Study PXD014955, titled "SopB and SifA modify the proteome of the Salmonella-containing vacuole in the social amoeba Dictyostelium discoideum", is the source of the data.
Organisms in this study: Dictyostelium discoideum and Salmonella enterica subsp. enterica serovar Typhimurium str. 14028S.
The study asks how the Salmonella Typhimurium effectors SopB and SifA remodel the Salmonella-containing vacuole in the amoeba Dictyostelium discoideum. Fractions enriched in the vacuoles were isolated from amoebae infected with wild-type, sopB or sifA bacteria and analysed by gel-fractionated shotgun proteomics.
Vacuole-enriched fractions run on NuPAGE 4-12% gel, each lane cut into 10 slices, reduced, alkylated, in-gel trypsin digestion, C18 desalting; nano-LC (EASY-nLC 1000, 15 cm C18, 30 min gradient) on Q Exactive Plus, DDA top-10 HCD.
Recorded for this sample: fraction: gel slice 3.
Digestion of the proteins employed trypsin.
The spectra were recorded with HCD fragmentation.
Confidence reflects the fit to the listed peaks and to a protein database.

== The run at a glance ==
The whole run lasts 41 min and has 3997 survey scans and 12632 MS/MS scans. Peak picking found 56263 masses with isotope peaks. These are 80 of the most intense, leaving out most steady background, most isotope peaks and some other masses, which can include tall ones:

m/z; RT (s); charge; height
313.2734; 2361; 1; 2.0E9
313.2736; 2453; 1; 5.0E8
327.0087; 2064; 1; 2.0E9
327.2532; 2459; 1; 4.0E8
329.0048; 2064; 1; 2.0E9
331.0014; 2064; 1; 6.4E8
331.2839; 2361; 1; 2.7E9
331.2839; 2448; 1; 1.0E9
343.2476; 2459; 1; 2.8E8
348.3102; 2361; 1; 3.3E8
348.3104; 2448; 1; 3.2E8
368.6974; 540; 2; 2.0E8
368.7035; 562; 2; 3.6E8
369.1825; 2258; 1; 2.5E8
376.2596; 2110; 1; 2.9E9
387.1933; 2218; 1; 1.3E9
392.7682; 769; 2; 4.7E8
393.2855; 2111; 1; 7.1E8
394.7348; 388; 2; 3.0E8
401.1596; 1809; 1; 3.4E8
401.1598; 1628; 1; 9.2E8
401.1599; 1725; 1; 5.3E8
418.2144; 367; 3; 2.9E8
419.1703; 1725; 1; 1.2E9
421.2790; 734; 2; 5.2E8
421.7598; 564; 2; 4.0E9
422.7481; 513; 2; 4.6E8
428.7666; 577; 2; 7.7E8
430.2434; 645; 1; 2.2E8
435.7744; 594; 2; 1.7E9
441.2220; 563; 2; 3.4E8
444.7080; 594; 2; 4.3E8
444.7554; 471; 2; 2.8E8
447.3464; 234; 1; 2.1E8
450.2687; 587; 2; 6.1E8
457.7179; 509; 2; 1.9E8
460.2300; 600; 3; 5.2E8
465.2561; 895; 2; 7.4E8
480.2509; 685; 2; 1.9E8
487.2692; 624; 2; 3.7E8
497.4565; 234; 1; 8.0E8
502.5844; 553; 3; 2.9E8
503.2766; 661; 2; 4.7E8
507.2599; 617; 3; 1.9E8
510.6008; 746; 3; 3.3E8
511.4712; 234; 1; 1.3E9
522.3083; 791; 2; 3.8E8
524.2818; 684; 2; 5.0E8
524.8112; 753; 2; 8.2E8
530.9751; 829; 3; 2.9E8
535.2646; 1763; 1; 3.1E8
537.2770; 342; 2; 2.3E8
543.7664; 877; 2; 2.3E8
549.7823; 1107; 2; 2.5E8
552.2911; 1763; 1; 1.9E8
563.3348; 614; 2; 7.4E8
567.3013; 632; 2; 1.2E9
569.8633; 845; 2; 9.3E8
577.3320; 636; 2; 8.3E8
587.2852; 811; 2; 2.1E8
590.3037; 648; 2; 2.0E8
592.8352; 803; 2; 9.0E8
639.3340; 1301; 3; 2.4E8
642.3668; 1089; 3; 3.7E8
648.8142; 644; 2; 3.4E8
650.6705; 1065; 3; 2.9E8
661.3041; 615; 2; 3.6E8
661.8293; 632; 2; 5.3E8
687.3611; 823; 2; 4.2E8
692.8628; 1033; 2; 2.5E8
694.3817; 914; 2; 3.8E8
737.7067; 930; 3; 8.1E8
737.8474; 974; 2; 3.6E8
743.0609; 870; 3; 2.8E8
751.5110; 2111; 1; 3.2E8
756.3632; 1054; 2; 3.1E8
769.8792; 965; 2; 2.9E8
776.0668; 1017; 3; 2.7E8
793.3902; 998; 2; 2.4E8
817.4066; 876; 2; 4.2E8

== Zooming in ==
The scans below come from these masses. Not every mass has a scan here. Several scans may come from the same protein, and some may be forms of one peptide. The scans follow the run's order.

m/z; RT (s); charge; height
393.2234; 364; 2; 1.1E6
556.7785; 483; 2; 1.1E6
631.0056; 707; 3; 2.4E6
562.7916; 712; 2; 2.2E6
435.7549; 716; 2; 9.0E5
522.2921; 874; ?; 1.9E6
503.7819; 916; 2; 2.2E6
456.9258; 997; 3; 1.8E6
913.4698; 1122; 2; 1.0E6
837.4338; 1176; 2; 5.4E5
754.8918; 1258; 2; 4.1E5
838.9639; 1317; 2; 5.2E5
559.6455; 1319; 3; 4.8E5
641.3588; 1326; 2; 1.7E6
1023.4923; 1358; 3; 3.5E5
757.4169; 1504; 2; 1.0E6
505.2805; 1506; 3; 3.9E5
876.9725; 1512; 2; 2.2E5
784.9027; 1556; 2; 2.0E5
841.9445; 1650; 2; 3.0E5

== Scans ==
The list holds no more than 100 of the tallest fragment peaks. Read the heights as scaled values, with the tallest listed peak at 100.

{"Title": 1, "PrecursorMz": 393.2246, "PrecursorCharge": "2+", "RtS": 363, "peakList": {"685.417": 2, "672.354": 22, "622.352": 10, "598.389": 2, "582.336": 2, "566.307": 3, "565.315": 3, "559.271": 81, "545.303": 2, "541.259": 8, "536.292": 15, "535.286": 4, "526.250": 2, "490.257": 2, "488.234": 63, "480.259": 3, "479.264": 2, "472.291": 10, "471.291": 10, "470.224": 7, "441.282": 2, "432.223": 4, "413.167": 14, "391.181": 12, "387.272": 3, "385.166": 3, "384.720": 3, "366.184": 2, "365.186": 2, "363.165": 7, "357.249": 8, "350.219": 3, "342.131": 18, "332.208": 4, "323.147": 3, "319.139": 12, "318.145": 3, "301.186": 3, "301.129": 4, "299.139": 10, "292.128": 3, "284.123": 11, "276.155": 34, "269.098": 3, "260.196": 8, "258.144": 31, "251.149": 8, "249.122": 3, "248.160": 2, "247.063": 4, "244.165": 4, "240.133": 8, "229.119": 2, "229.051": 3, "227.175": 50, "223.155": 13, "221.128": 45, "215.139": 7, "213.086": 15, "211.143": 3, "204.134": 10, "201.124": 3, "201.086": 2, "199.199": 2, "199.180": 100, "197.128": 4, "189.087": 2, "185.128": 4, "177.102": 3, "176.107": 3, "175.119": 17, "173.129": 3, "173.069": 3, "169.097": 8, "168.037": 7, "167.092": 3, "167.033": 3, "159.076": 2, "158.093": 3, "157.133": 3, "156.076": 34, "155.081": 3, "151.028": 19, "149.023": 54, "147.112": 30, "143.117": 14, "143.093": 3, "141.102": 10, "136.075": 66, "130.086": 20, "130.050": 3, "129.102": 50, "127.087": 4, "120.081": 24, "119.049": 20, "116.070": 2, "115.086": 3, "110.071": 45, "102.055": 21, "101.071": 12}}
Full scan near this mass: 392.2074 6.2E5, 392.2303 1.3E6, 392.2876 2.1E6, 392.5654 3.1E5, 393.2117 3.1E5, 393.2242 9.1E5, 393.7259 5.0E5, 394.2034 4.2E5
Marked peaks: {"102.055": "E immonium", "129.102": "y1-H2O", "130.086": "y1-NH3", "147.112": "y1", "199.180": "a2", "227.175": "b2", "258.144": "y2-H2O", "276.155": "y2", "284.123": "int. APD", "342.131": "int. PDE", "391.181": "y3", "413.167": "int. APDE", "470.224": "y4-H2O", "488.234": "y4", "541.259": "y5-H2O", "559.271": "y5", "672.354": "y6"}
Top hit: LLAPDEK
Chance of being right: 0.98

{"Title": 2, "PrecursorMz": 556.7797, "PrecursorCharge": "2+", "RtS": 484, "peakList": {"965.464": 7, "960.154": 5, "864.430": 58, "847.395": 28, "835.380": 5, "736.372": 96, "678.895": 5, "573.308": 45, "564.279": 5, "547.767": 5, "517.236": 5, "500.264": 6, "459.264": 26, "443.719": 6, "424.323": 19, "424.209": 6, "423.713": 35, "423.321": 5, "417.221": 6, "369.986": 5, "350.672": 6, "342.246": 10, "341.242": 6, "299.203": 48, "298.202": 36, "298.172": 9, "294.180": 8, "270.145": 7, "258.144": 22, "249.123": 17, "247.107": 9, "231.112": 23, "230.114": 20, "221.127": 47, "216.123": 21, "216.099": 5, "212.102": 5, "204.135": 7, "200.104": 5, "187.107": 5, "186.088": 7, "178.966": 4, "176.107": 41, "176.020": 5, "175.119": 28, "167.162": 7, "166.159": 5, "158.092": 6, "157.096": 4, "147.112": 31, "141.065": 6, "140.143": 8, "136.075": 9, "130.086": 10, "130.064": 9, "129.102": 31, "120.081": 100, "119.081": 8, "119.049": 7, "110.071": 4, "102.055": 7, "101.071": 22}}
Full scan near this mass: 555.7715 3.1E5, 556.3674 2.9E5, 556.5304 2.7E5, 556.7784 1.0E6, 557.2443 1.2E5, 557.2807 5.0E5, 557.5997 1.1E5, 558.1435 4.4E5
Marked peaks: {"101.071": "Q immonium", "120.081": "F immonium", "136.075": "Y immonium", "158.092": "y1-NH3", "175.119": "y1", "212.102": "int. TQ-H2O", "221.127": "a2", "230.114": "int. TQ", "231.112": "b2-H2O", "249.123": "b2", "424.209": "y7-NH3++", "459.264": "y4", "547.767": "parent-H2O++", "573.308": "y5", "736.372": "y6", "847.395": "y7-NH3", "864.430": "y7"}
Top hit: FTQYNGNIR
Chance of being right: 0.95

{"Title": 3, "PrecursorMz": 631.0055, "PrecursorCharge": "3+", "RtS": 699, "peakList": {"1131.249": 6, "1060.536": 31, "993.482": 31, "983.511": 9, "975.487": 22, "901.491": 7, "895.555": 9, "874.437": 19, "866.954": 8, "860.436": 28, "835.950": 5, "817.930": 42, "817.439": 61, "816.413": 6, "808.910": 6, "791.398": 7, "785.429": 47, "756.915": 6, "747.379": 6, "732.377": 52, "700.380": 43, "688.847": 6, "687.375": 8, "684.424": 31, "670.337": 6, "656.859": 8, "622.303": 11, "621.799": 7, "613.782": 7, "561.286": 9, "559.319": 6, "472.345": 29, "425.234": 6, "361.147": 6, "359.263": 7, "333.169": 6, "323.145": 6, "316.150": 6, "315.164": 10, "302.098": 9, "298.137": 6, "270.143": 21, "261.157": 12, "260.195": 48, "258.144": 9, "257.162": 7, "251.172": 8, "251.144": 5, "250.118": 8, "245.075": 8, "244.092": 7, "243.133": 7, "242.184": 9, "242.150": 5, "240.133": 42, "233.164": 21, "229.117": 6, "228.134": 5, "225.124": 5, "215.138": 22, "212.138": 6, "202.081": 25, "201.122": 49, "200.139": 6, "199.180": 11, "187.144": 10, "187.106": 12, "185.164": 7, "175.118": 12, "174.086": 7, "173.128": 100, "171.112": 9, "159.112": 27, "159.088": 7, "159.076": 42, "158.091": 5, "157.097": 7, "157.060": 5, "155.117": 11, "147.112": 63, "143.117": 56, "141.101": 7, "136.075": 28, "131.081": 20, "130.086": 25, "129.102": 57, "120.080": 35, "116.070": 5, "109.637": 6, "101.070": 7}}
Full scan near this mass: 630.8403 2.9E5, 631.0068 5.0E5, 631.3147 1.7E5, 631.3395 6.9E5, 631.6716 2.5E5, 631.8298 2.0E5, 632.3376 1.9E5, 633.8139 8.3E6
Marked peaks: {"129.102": "y1-H2O", "130.086": "y1-NH3", "131.081": "a2", "147.112": "y1", "159.076": "b2", "240.133": "b3-H2O", "242.184": "y2-H2O", "258.144": "b3", "260.195": "y2", "315.164": "b4", "359.263": "y3", "425.234": "int. PDLV", "472.345": "y4", "684.424": "y6", "700.380": "y13-CH4SO++", "732.377": "y13++", "785.429": "y15-CH4SO++", "808.910": "y15-NH3++", "816.413": "b16++", "817.439": "y15++", "866.954": "y16++", "895.555": "y8-CH4SO"}
Top hit: ASVGISNM(ox)GVM(ox)KPDLVIK
Chance of being right: 0.99

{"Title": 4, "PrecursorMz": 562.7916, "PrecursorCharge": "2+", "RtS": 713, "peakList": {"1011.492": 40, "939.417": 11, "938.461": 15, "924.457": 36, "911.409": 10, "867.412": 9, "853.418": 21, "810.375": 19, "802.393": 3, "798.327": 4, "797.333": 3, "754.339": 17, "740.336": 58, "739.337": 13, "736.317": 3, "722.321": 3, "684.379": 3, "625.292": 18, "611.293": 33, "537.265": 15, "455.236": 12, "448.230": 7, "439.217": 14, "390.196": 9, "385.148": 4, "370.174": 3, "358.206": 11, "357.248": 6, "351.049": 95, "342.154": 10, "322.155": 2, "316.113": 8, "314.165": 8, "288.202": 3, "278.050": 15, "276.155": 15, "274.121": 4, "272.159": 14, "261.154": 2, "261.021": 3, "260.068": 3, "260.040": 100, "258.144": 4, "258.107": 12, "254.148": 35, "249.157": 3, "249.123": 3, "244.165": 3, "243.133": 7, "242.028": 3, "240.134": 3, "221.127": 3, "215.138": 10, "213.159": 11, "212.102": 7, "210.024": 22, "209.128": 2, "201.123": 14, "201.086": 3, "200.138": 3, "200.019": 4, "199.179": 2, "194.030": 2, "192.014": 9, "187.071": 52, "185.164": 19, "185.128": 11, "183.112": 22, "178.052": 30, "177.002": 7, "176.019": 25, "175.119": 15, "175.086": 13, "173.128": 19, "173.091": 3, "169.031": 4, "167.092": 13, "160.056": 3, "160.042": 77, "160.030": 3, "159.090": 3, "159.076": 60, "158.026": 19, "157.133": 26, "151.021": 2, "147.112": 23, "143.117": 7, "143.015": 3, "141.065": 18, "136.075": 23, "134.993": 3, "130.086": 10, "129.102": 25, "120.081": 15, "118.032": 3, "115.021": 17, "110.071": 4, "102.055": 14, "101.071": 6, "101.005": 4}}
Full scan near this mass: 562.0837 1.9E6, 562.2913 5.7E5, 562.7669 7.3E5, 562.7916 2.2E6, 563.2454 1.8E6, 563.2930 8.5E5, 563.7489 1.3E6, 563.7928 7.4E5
Marked peaks: {"102.055": "E immonium", "136.075": "Y immonium", "173.128": "a2", "175.119": "y1", "183.112": "b2-H2O", "201.123": "b2", "244.165": "a3", "254.148": "b3-H2O", "272.159": "b3", "288.202": "y2", "448.230": "y3", "611.293": "y4", "722.321": "y5-H2O", "740.336": "y5", "853.418": "y6", "924.457": "y7", "1011.492": "y8"}
Top hit: ISAIEYC(cam)IR
Chance of being right: 0.99

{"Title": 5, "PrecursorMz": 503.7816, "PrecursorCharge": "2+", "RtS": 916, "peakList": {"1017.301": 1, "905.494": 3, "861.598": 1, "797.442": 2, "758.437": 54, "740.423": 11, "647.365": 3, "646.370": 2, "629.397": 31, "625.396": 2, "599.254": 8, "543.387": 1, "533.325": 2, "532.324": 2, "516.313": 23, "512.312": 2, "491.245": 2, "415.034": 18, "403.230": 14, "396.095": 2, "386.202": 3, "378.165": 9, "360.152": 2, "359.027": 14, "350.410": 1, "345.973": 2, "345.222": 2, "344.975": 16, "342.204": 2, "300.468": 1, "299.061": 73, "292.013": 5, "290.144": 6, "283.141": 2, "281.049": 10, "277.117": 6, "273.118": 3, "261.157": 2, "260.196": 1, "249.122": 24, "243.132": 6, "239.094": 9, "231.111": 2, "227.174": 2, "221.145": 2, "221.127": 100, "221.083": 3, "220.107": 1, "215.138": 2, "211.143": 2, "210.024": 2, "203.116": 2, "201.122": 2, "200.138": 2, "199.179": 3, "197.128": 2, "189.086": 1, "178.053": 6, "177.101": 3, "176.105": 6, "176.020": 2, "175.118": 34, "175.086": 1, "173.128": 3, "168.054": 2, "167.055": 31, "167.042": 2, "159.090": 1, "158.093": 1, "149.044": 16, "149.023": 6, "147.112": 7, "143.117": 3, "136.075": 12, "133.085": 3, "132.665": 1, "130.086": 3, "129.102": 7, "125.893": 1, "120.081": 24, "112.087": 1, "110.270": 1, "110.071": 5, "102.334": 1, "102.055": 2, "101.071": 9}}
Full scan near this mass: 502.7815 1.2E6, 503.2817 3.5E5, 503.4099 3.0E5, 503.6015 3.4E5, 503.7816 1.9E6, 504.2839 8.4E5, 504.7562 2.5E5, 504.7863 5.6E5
Marked peaks: {"102.055": "E immonium", "112.087": "R-NH3 immonium", "120.081": "F immonium", "158.093": "y1-NH3", "175.118": "y1", "199.179": "int. LI-CO", "215.138": "int. EL-CO", "221.127": "a2", "227.174": "int. LI", "231.111": "b2-H2O", "243.132": "int. EL", "249.122": "b2", "273.118": "y2-NH3", "277.117": "int. FE", "290.144": "y2", "360.152": "b3-H2O", "378.165": "b3", "386.202": "y3-NH3", "403.230": "y3", "491.245": "b4", "516.313": "y4", "629.397": "y5", "740.423": "y6-H2O", "758.437": "y6", "905.494": "y7"}
Top hit: TFELIIDR
Chance of being right: 0.99

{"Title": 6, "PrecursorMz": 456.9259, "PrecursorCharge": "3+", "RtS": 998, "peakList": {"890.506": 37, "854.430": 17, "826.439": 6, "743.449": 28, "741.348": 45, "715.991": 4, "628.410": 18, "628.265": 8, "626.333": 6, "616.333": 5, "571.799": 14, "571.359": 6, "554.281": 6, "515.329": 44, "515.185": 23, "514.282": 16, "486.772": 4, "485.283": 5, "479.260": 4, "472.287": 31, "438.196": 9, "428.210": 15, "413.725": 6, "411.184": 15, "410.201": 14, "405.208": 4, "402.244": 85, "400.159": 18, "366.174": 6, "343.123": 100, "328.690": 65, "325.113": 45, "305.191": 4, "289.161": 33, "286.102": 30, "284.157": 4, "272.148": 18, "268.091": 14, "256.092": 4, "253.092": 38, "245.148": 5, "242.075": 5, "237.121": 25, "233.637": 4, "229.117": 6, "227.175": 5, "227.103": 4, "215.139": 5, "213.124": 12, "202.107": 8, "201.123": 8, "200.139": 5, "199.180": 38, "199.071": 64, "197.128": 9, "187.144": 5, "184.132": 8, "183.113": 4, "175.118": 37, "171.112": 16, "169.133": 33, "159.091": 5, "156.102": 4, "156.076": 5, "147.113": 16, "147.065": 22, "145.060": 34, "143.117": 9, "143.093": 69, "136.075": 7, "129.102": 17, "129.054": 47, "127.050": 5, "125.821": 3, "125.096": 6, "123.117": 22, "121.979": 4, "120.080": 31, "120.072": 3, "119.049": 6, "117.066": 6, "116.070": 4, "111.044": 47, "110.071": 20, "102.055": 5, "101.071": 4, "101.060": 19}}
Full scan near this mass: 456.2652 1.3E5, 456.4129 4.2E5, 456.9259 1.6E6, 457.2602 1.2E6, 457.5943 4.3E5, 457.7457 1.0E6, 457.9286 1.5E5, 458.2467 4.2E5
Marked peaks: {"110.071": "H immonium", "120.080": "F immonium", "175.118": "y1", "199.180": "a2", "227.175": "b2", "289.161": "y2", "366.174": "int. IDH", "400.159": "int. DHF", "402.244": "y3", "479.260": "b4", "514.282": "y8++", "515.185": "int. DHFD", "515.329": "y4", "571.799": "y9++", "626.333": "b5", "628.410": "y5", "741.348": "b6", "826.439": "a7", "854.430": "b7", "890.506": "y7"}
Top hit: LIDHFDLLLNR
Chance of being right: 0.99

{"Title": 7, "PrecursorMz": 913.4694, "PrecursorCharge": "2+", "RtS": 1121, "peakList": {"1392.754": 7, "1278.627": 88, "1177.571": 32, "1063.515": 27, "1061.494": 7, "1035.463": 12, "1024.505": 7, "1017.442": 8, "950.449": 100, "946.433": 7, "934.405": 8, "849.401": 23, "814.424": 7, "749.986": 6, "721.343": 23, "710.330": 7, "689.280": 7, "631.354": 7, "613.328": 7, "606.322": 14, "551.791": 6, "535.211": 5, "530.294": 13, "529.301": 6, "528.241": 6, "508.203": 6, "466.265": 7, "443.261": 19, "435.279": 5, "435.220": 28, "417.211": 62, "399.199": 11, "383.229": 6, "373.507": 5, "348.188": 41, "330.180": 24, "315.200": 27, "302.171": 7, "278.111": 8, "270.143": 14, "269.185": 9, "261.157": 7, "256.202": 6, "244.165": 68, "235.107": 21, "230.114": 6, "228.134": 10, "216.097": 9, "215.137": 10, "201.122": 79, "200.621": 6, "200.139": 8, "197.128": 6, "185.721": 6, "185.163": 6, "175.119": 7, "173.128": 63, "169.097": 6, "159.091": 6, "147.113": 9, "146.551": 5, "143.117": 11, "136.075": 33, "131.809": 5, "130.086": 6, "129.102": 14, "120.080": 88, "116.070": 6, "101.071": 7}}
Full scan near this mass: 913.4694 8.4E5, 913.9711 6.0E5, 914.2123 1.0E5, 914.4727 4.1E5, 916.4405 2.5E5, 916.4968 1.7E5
Marked peaks: {"101.071": "Q immonium", "120.080": "F immonium", "129.102": "y1-H2O", "130.086": "y1-NH3", "136.075": "Y immonium", "147.113": "y1", "169.097": "int. AP", "173.128": "a2", "197.128": "int. IT-H2O", "200.139": "int. NI-CO", "201.122": "b2", "215.137": "int. IT", "216.097": "int. TN", "228.134": "int. NI", "235.107": "int. FS", "244.165": "y2", "261.157": "int. LF", "302.171": "int. SIT", "315.200": "y3", "330.180": "b3-H2O", "348.188": "b3", "417.211": "b4-H2O", "435.220": "b4", "443.261": "y4", "530.294": "b5-H2O", "535.211": "int. QDYQ", "606.322": "y5", "721.343": "y6", "849.401": "y7", "950.449": "y8", "1063.515": "y9", "1177.571": "y10", "1278.627": "y11"}
Top hit: SLFSITNITQDYQAPK
Chance of being right: 0.99

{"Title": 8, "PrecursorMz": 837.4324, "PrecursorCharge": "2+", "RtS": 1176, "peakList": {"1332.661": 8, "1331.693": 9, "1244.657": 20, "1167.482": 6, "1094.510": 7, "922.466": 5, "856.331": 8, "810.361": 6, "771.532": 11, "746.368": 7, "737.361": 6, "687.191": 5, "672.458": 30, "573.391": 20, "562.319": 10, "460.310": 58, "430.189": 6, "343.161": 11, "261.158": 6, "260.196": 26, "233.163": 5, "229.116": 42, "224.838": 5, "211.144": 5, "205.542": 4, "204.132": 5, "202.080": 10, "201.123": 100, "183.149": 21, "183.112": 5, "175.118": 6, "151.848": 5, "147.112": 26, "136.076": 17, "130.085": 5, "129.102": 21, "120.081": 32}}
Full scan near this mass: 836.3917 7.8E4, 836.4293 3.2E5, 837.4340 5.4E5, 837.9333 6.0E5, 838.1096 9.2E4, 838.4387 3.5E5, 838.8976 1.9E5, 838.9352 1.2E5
Marked peaks: {"129.102": "y1-H2O", "130.085": "y1-NH3", "147.112": "y1", "201.123": "a2", "202.080": "int. NS", "229.116": "b2", "260.196": "y2", "343.161": "b3", "430.189": "b4", "460.310": "y4", "573.391": "y5", "672.458": "y6", "771.532": "y7", "1244.657": "y11", "1331.693": "y12"}
Top hit: DLNSDDNEVVISILK
Chance of being right: 0.99

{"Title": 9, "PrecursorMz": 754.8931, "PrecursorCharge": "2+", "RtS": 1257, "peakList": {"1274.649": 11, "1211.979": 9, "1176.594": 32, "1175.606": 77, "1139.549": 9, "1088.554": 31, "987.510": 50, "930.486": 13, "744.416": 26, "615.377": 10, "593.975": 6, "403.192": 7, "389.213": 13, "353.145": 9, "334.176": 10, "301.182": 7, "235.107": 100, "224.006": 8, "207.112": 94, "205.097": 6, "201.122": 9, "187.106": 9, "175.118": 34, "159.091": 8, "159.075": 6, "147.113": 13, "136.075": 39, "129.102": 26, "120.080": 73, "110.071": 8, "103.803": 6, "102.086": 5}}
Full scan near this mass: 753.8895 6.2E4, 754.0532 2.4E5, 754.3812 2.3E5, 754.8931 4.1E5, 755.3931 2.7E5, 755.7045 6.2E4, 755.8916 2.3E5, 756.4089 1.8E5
Marked peaks: {"120.080": "F immonium", "159.075": "int. TG", "159.091": "W immonium", "175.118": "y1", "187.106": "int. VS", "207.112": "a2", "235.107": "b2", "334.176": "b3", "389.213": "y3", "403.192": "b4-H2O", "615.377": "y5", "744.416": "y6", "930.486": "y7", "987.510": "y8", "1088.554": "y9", "1175.606": "y10", "1274.649": "y11"}
Top hit: SFVSTGWELIVDR
Chance of being right: 0.99

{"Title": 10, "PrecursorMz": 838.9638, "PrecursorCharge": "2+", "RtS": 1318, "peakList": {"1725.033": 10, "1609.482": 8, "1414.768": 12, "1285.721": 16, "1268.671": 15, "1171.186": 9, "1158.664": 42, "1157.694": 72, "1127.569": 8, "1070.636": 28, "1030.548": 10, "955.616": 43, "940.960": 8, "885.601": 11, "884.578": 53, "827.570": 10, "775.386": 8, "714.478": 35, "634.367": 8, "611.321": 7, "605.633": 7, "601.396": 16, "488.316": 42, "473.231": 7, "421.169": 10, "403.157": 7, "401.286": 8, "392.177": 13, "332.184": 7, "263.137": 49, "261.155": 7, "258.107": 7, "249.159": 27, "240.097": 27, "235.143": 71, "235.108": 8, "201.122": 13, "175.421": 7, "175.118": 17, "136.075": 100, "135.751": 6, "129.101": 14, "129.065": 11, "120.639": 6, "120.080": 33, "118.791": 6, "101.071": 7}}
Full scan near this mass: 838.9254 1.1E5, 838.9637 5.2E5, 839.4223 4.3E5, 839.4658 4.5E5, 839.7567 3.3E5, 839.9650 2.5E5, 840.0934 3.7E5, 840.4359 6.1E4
Marked peaks: {"101.071": "Q immonium", "129.065": "int. AG", "136.075": "Y immonium", "175.118": "y1", "201.122": "int. IS", "235.143": "a2", "240.097": "int. EQ-H2O", "258.107": "int. EQ", "263.137": "b2", "392.177": "b3", "401.286": "y3", "403.157": "int. YEQ-H2O", "421.169": "int. YEQ", "488.316": "y4", "601.396": "y5", "634.367": "y12-H2O++", "714.478": "y6", "827.570": "y7", "884.578": "y8", "955.616": "y9", "1070.636": "y10", "1157.694": "y11", "1285.721": "y12", "1414.768": "y13"}
Top hit: VYEQSDAGLLISLLR
Chance of being right: 0.99

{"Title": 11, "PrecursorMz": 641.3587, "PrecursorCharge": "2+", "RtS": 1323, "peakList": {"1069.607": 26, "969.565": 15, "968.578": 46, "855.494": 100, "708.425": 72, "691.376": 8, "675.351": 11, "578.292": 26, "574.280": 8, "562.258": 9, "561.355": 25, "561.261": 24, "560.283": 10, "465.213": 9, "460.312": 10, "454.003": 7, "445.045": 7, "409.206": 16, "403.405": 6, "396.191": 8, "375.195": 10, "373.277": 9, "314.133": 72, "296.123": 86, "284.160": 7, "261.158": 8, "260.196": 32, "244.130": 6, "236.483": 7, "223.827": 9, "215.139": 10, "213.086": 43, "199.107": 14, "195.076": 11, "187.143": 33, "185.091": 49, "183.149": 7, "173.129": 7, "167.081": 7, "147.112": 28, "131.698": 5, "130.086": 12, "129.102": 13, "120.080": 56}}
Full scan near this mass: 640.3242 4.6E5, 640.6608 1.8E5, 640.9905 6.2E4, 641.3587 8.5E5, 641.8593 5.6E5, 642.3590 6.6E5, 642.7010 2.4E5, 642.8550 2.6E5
Marked peaks: {"120.080": "F immonium", "129.102": "y1-H2O", "130.086": "y1-NH3", "147.112": "y1", "185.091": "a2", "187.143": "int. TL-CO", "195.076": "b2-H2O", "199.107": "int. PT", "213.086": "b2", "215.139": "int. TL", "260.196": "y2", "261.158": "int. LF", "296.123": "b3-H2O", "314.133": "b3", "373.277": "y3", "396.191": "int. FFT", "409.206": "b4-H2O", "460.312": "y4", "561.355": "y5", "574.280": "b5", "708.425": "y6", "855.494": "y7", "968.578": "y8"}
Top hit: DPTLFFTSIIK
Chance of being right: 0.99

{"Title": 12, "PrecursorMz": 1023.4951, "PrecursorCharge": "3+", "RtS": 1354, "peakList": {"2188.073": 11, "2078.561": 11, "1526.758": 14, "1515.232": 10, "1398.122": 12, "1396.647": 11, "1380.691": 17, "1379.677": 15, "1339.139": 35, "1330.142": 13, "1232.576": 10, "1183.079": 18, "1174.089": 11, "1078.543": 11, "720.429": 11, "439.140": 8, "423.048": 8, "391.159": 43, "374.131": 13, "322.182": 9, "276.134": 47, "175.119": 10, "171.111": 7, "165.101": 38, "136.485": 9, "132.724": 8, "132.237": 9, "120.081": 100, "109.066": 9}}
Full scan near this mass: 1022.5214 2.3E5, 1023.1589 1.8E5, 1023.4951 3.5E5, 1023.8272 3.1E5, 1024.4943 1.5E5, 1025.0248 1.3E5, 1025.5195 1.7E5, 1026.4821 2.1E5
Marked peaks: {"120.081": "F immonium", "175.119": "y1", "276.134": "b2", "322.182": "y2", "374.131": "b3-NH3", "391.159": "b3", "720.429": "y6", "1078.543": "y9", "1330.142": "y24-H2O++", "1339.139": "y24++", "1379.677": "y12", "1380.691": "y12 isotope", "1396.647": "y25++", "1526.758": "y13"}
Top hit: FQDPTDGEQTLTAHFSTLNEDIITAFR with an M+1 precursor
Chance of being right: 0.90

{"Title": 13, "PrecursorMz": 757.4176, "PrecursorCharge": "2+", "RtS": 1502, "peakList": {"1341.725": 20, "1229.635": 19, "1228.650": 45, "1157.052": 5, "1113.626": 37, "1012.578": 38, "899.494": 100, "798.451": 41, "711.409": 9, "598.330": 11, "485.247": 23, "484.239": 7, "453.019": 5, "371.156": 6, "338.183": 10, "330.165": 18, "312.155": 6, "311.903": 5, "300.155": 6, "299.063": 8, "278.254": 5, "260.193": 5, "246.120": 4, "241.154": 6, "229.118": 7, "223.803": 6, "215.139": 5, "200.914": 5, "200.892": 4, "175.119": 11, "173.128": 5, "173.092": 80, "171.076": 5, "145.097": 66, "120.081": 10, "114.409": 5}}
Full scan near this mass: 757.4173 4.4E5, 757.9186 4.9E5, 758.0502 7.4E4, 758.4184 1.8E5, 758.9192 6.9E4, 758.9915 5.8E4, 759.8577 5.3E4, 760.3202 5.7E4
Marked peaks: {"120.081": "F immonium", "145.097": "a2", "173.092": "b2", "175.119": "y1", "215.139": "int. TL", "229.118": "int. LD", "300.155": "int. ALD", "312.155": "int. LDT-H2O", "330.165": "int. LDT", "338.183": "y2", "484.239": "b5-H2O", "485.247": "y3", "598.330": "y4", "711.409": "y5", "798.451": "y6", "899.494": "y7", "1012.578": "y8", "1113.626": "y9", "1228.650": "y10", "1341.725": "y11"}
Top hit: TALDTLTSLLFYR
Chance of being right: 0.99

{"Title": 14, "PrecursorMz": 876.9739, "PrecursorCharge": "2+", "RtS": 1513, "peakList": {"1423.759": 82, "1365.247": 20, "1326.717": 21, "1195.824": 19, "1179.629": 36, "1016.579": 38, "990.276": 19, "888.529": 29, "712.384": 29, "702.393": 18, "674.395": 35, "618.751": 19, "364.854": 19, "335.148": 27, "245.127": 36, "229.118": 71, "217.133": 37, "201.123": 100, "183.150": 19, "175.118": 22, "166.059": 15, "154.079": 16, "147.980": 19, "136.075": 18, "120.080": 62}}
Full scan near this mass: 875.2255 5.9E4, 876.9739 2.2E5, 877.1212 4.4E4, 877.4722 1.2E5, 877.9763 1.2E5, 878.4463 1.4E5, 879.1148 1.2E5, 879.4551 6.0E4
Marked peaks: {"120.080": "F immonium", "136.075": "Y immonium", "175.118": "y1", "201.123": "a2", "217.133": "int. PF-CO", "229.118": "b2", "245.127": "int. PF", "335.148": "y2", "674.395": "y5", "712.384": "y11++", "888.529": "y7", "1016.579": "y8", "1179.629": "y9", "1326.717": "y10", "1423.759": "y11"}
Top hit: DLTPFYQTILLIC(cam)R
Chance of being right: 0.98

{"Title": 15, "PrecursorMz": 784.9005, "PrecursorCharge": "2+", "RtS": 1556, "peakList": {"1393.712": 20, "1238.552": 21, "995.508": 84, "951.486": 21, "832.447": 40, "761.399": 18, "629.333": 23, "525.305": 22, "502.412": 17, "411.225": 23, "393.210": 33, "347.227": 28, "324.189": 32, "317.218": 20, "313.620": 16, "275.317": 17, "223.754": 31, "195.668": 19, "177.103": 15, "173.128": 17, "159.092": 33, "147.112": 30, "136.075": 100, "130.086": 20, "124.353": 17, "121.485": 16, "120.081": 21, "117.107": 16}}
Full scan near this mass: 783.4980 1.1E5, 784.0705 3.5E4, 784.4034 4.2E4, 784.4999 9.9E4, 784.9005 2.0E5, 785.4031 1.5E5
Marked peaks: {"130.086": "y1-NH3", "136.075": "Y immonium", "147.112": "y1", "159.092": "W immonium", "324.189": "b3", "347.227": "y3", "393.210": "b4-H2O", "411.225": "b4", "761.399": "y6", "832.447": "y7", "995.508": "y8"}
Top hit: (pyro)-QVLSYYADWISLK
Chance of being right: 0.75

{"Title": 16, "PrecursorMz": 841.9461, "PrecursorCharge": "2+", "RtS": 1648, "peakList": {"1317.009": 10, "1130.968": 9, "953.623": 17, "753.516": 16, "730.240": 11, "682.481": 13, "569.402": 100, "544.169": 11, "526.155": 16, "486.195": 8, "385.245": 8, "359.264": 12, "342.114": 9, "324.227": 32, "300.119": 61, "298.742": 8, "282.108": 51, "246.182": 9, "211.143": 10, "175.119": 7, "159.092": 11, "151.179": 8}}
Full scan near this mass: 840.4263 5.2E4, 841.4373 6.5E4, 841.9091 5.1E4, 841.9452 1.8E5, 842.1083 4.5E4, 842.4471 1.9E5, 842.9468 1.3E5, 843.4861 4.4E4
Marked peaks: {"159.092": "W immonium", "211.143": "int. IP", "246.182": "y2", "282.108": "int. PSD-H2O", "300.119": "int. PSD", "324.227": "int. IPL", "342.114": "b3", "359.264": "y3", "385.245": "int. SLAI", "486.195": "int. PSDW", "526.155": "b5-H2O", "544.169": "b5", "569.402": "y5", "682.481": "y6", "730.240": "b6", "753.516": "y7", "953.623": "y9"}
Top hit: C(pyrocam)TPSDWSLAIPLLVK
Chance of being right: 0.70

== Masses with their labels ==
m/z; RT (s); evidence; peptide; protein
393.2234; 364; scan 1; LLAPDEK; tstA
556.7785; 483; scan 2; FTQYNGNIR; tstA
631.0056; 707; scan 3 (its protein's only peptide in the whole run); ASVGISNM(ox)GVM(ox)KPDLVIK; vatP (rests on one peptide)
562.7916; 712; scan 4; ISAIEYC(cam)IR; tstA
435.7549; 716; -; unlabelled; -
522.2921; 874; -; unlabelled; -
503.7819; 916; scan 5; TFELIIDR; tstA
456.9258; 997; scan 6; LIDHFDLLLNR; tstA
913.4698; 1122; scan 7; SLFSITNITQDYQAPK; tstA
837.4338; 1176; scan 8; DLNSDDNEVVISILK; tstA
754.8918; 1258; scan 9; SFVSTGWELIVDR; tstA
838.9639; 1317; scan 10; VYEQSDAGLLISLLR; tstA
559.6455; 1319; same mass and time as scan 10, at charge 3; VYEQSDAGLLISLLR; tstA
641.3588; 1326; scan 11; DPTLFFTSIIK; tstA
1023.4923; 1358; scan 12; FQDPTDGEQTLTAHFSTLNEDIITAFR with an M+1 precursor; vatA
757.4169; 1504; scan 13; TALDTLTSLLFYR; tstA
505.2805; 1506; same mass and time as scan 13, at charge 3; TALDTLTSLLFYR; tstA
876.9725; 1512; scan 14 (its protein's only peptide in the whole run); DLTPFYQTILLIC(cam)R; Uncharacterized protein (Q55FW0) (rests on one peptide)
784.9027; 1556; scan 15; (pyro)-QVLSYYADWISLK (uncertain); tstA, if the peptide is right
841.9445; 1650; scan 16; C(pyrocam)TPSDWSLAIPLLVK (uncertain); tstA, if the peptide is right

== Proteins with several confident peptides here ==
- Scans 1, 2, 4, 5, 6, 7, 8, 9, 10, 11 and 13: 11 peptides of TSET complex member tstA (tstA, Q54NU8). These scans cover residues 34-44, 82-96, 130-142, 151-163, 218-228, 473-480, 590-598, 669-683, 695-703 and 1338-1360 of its 1408 residues. Scans 15 and 16 may belong here too.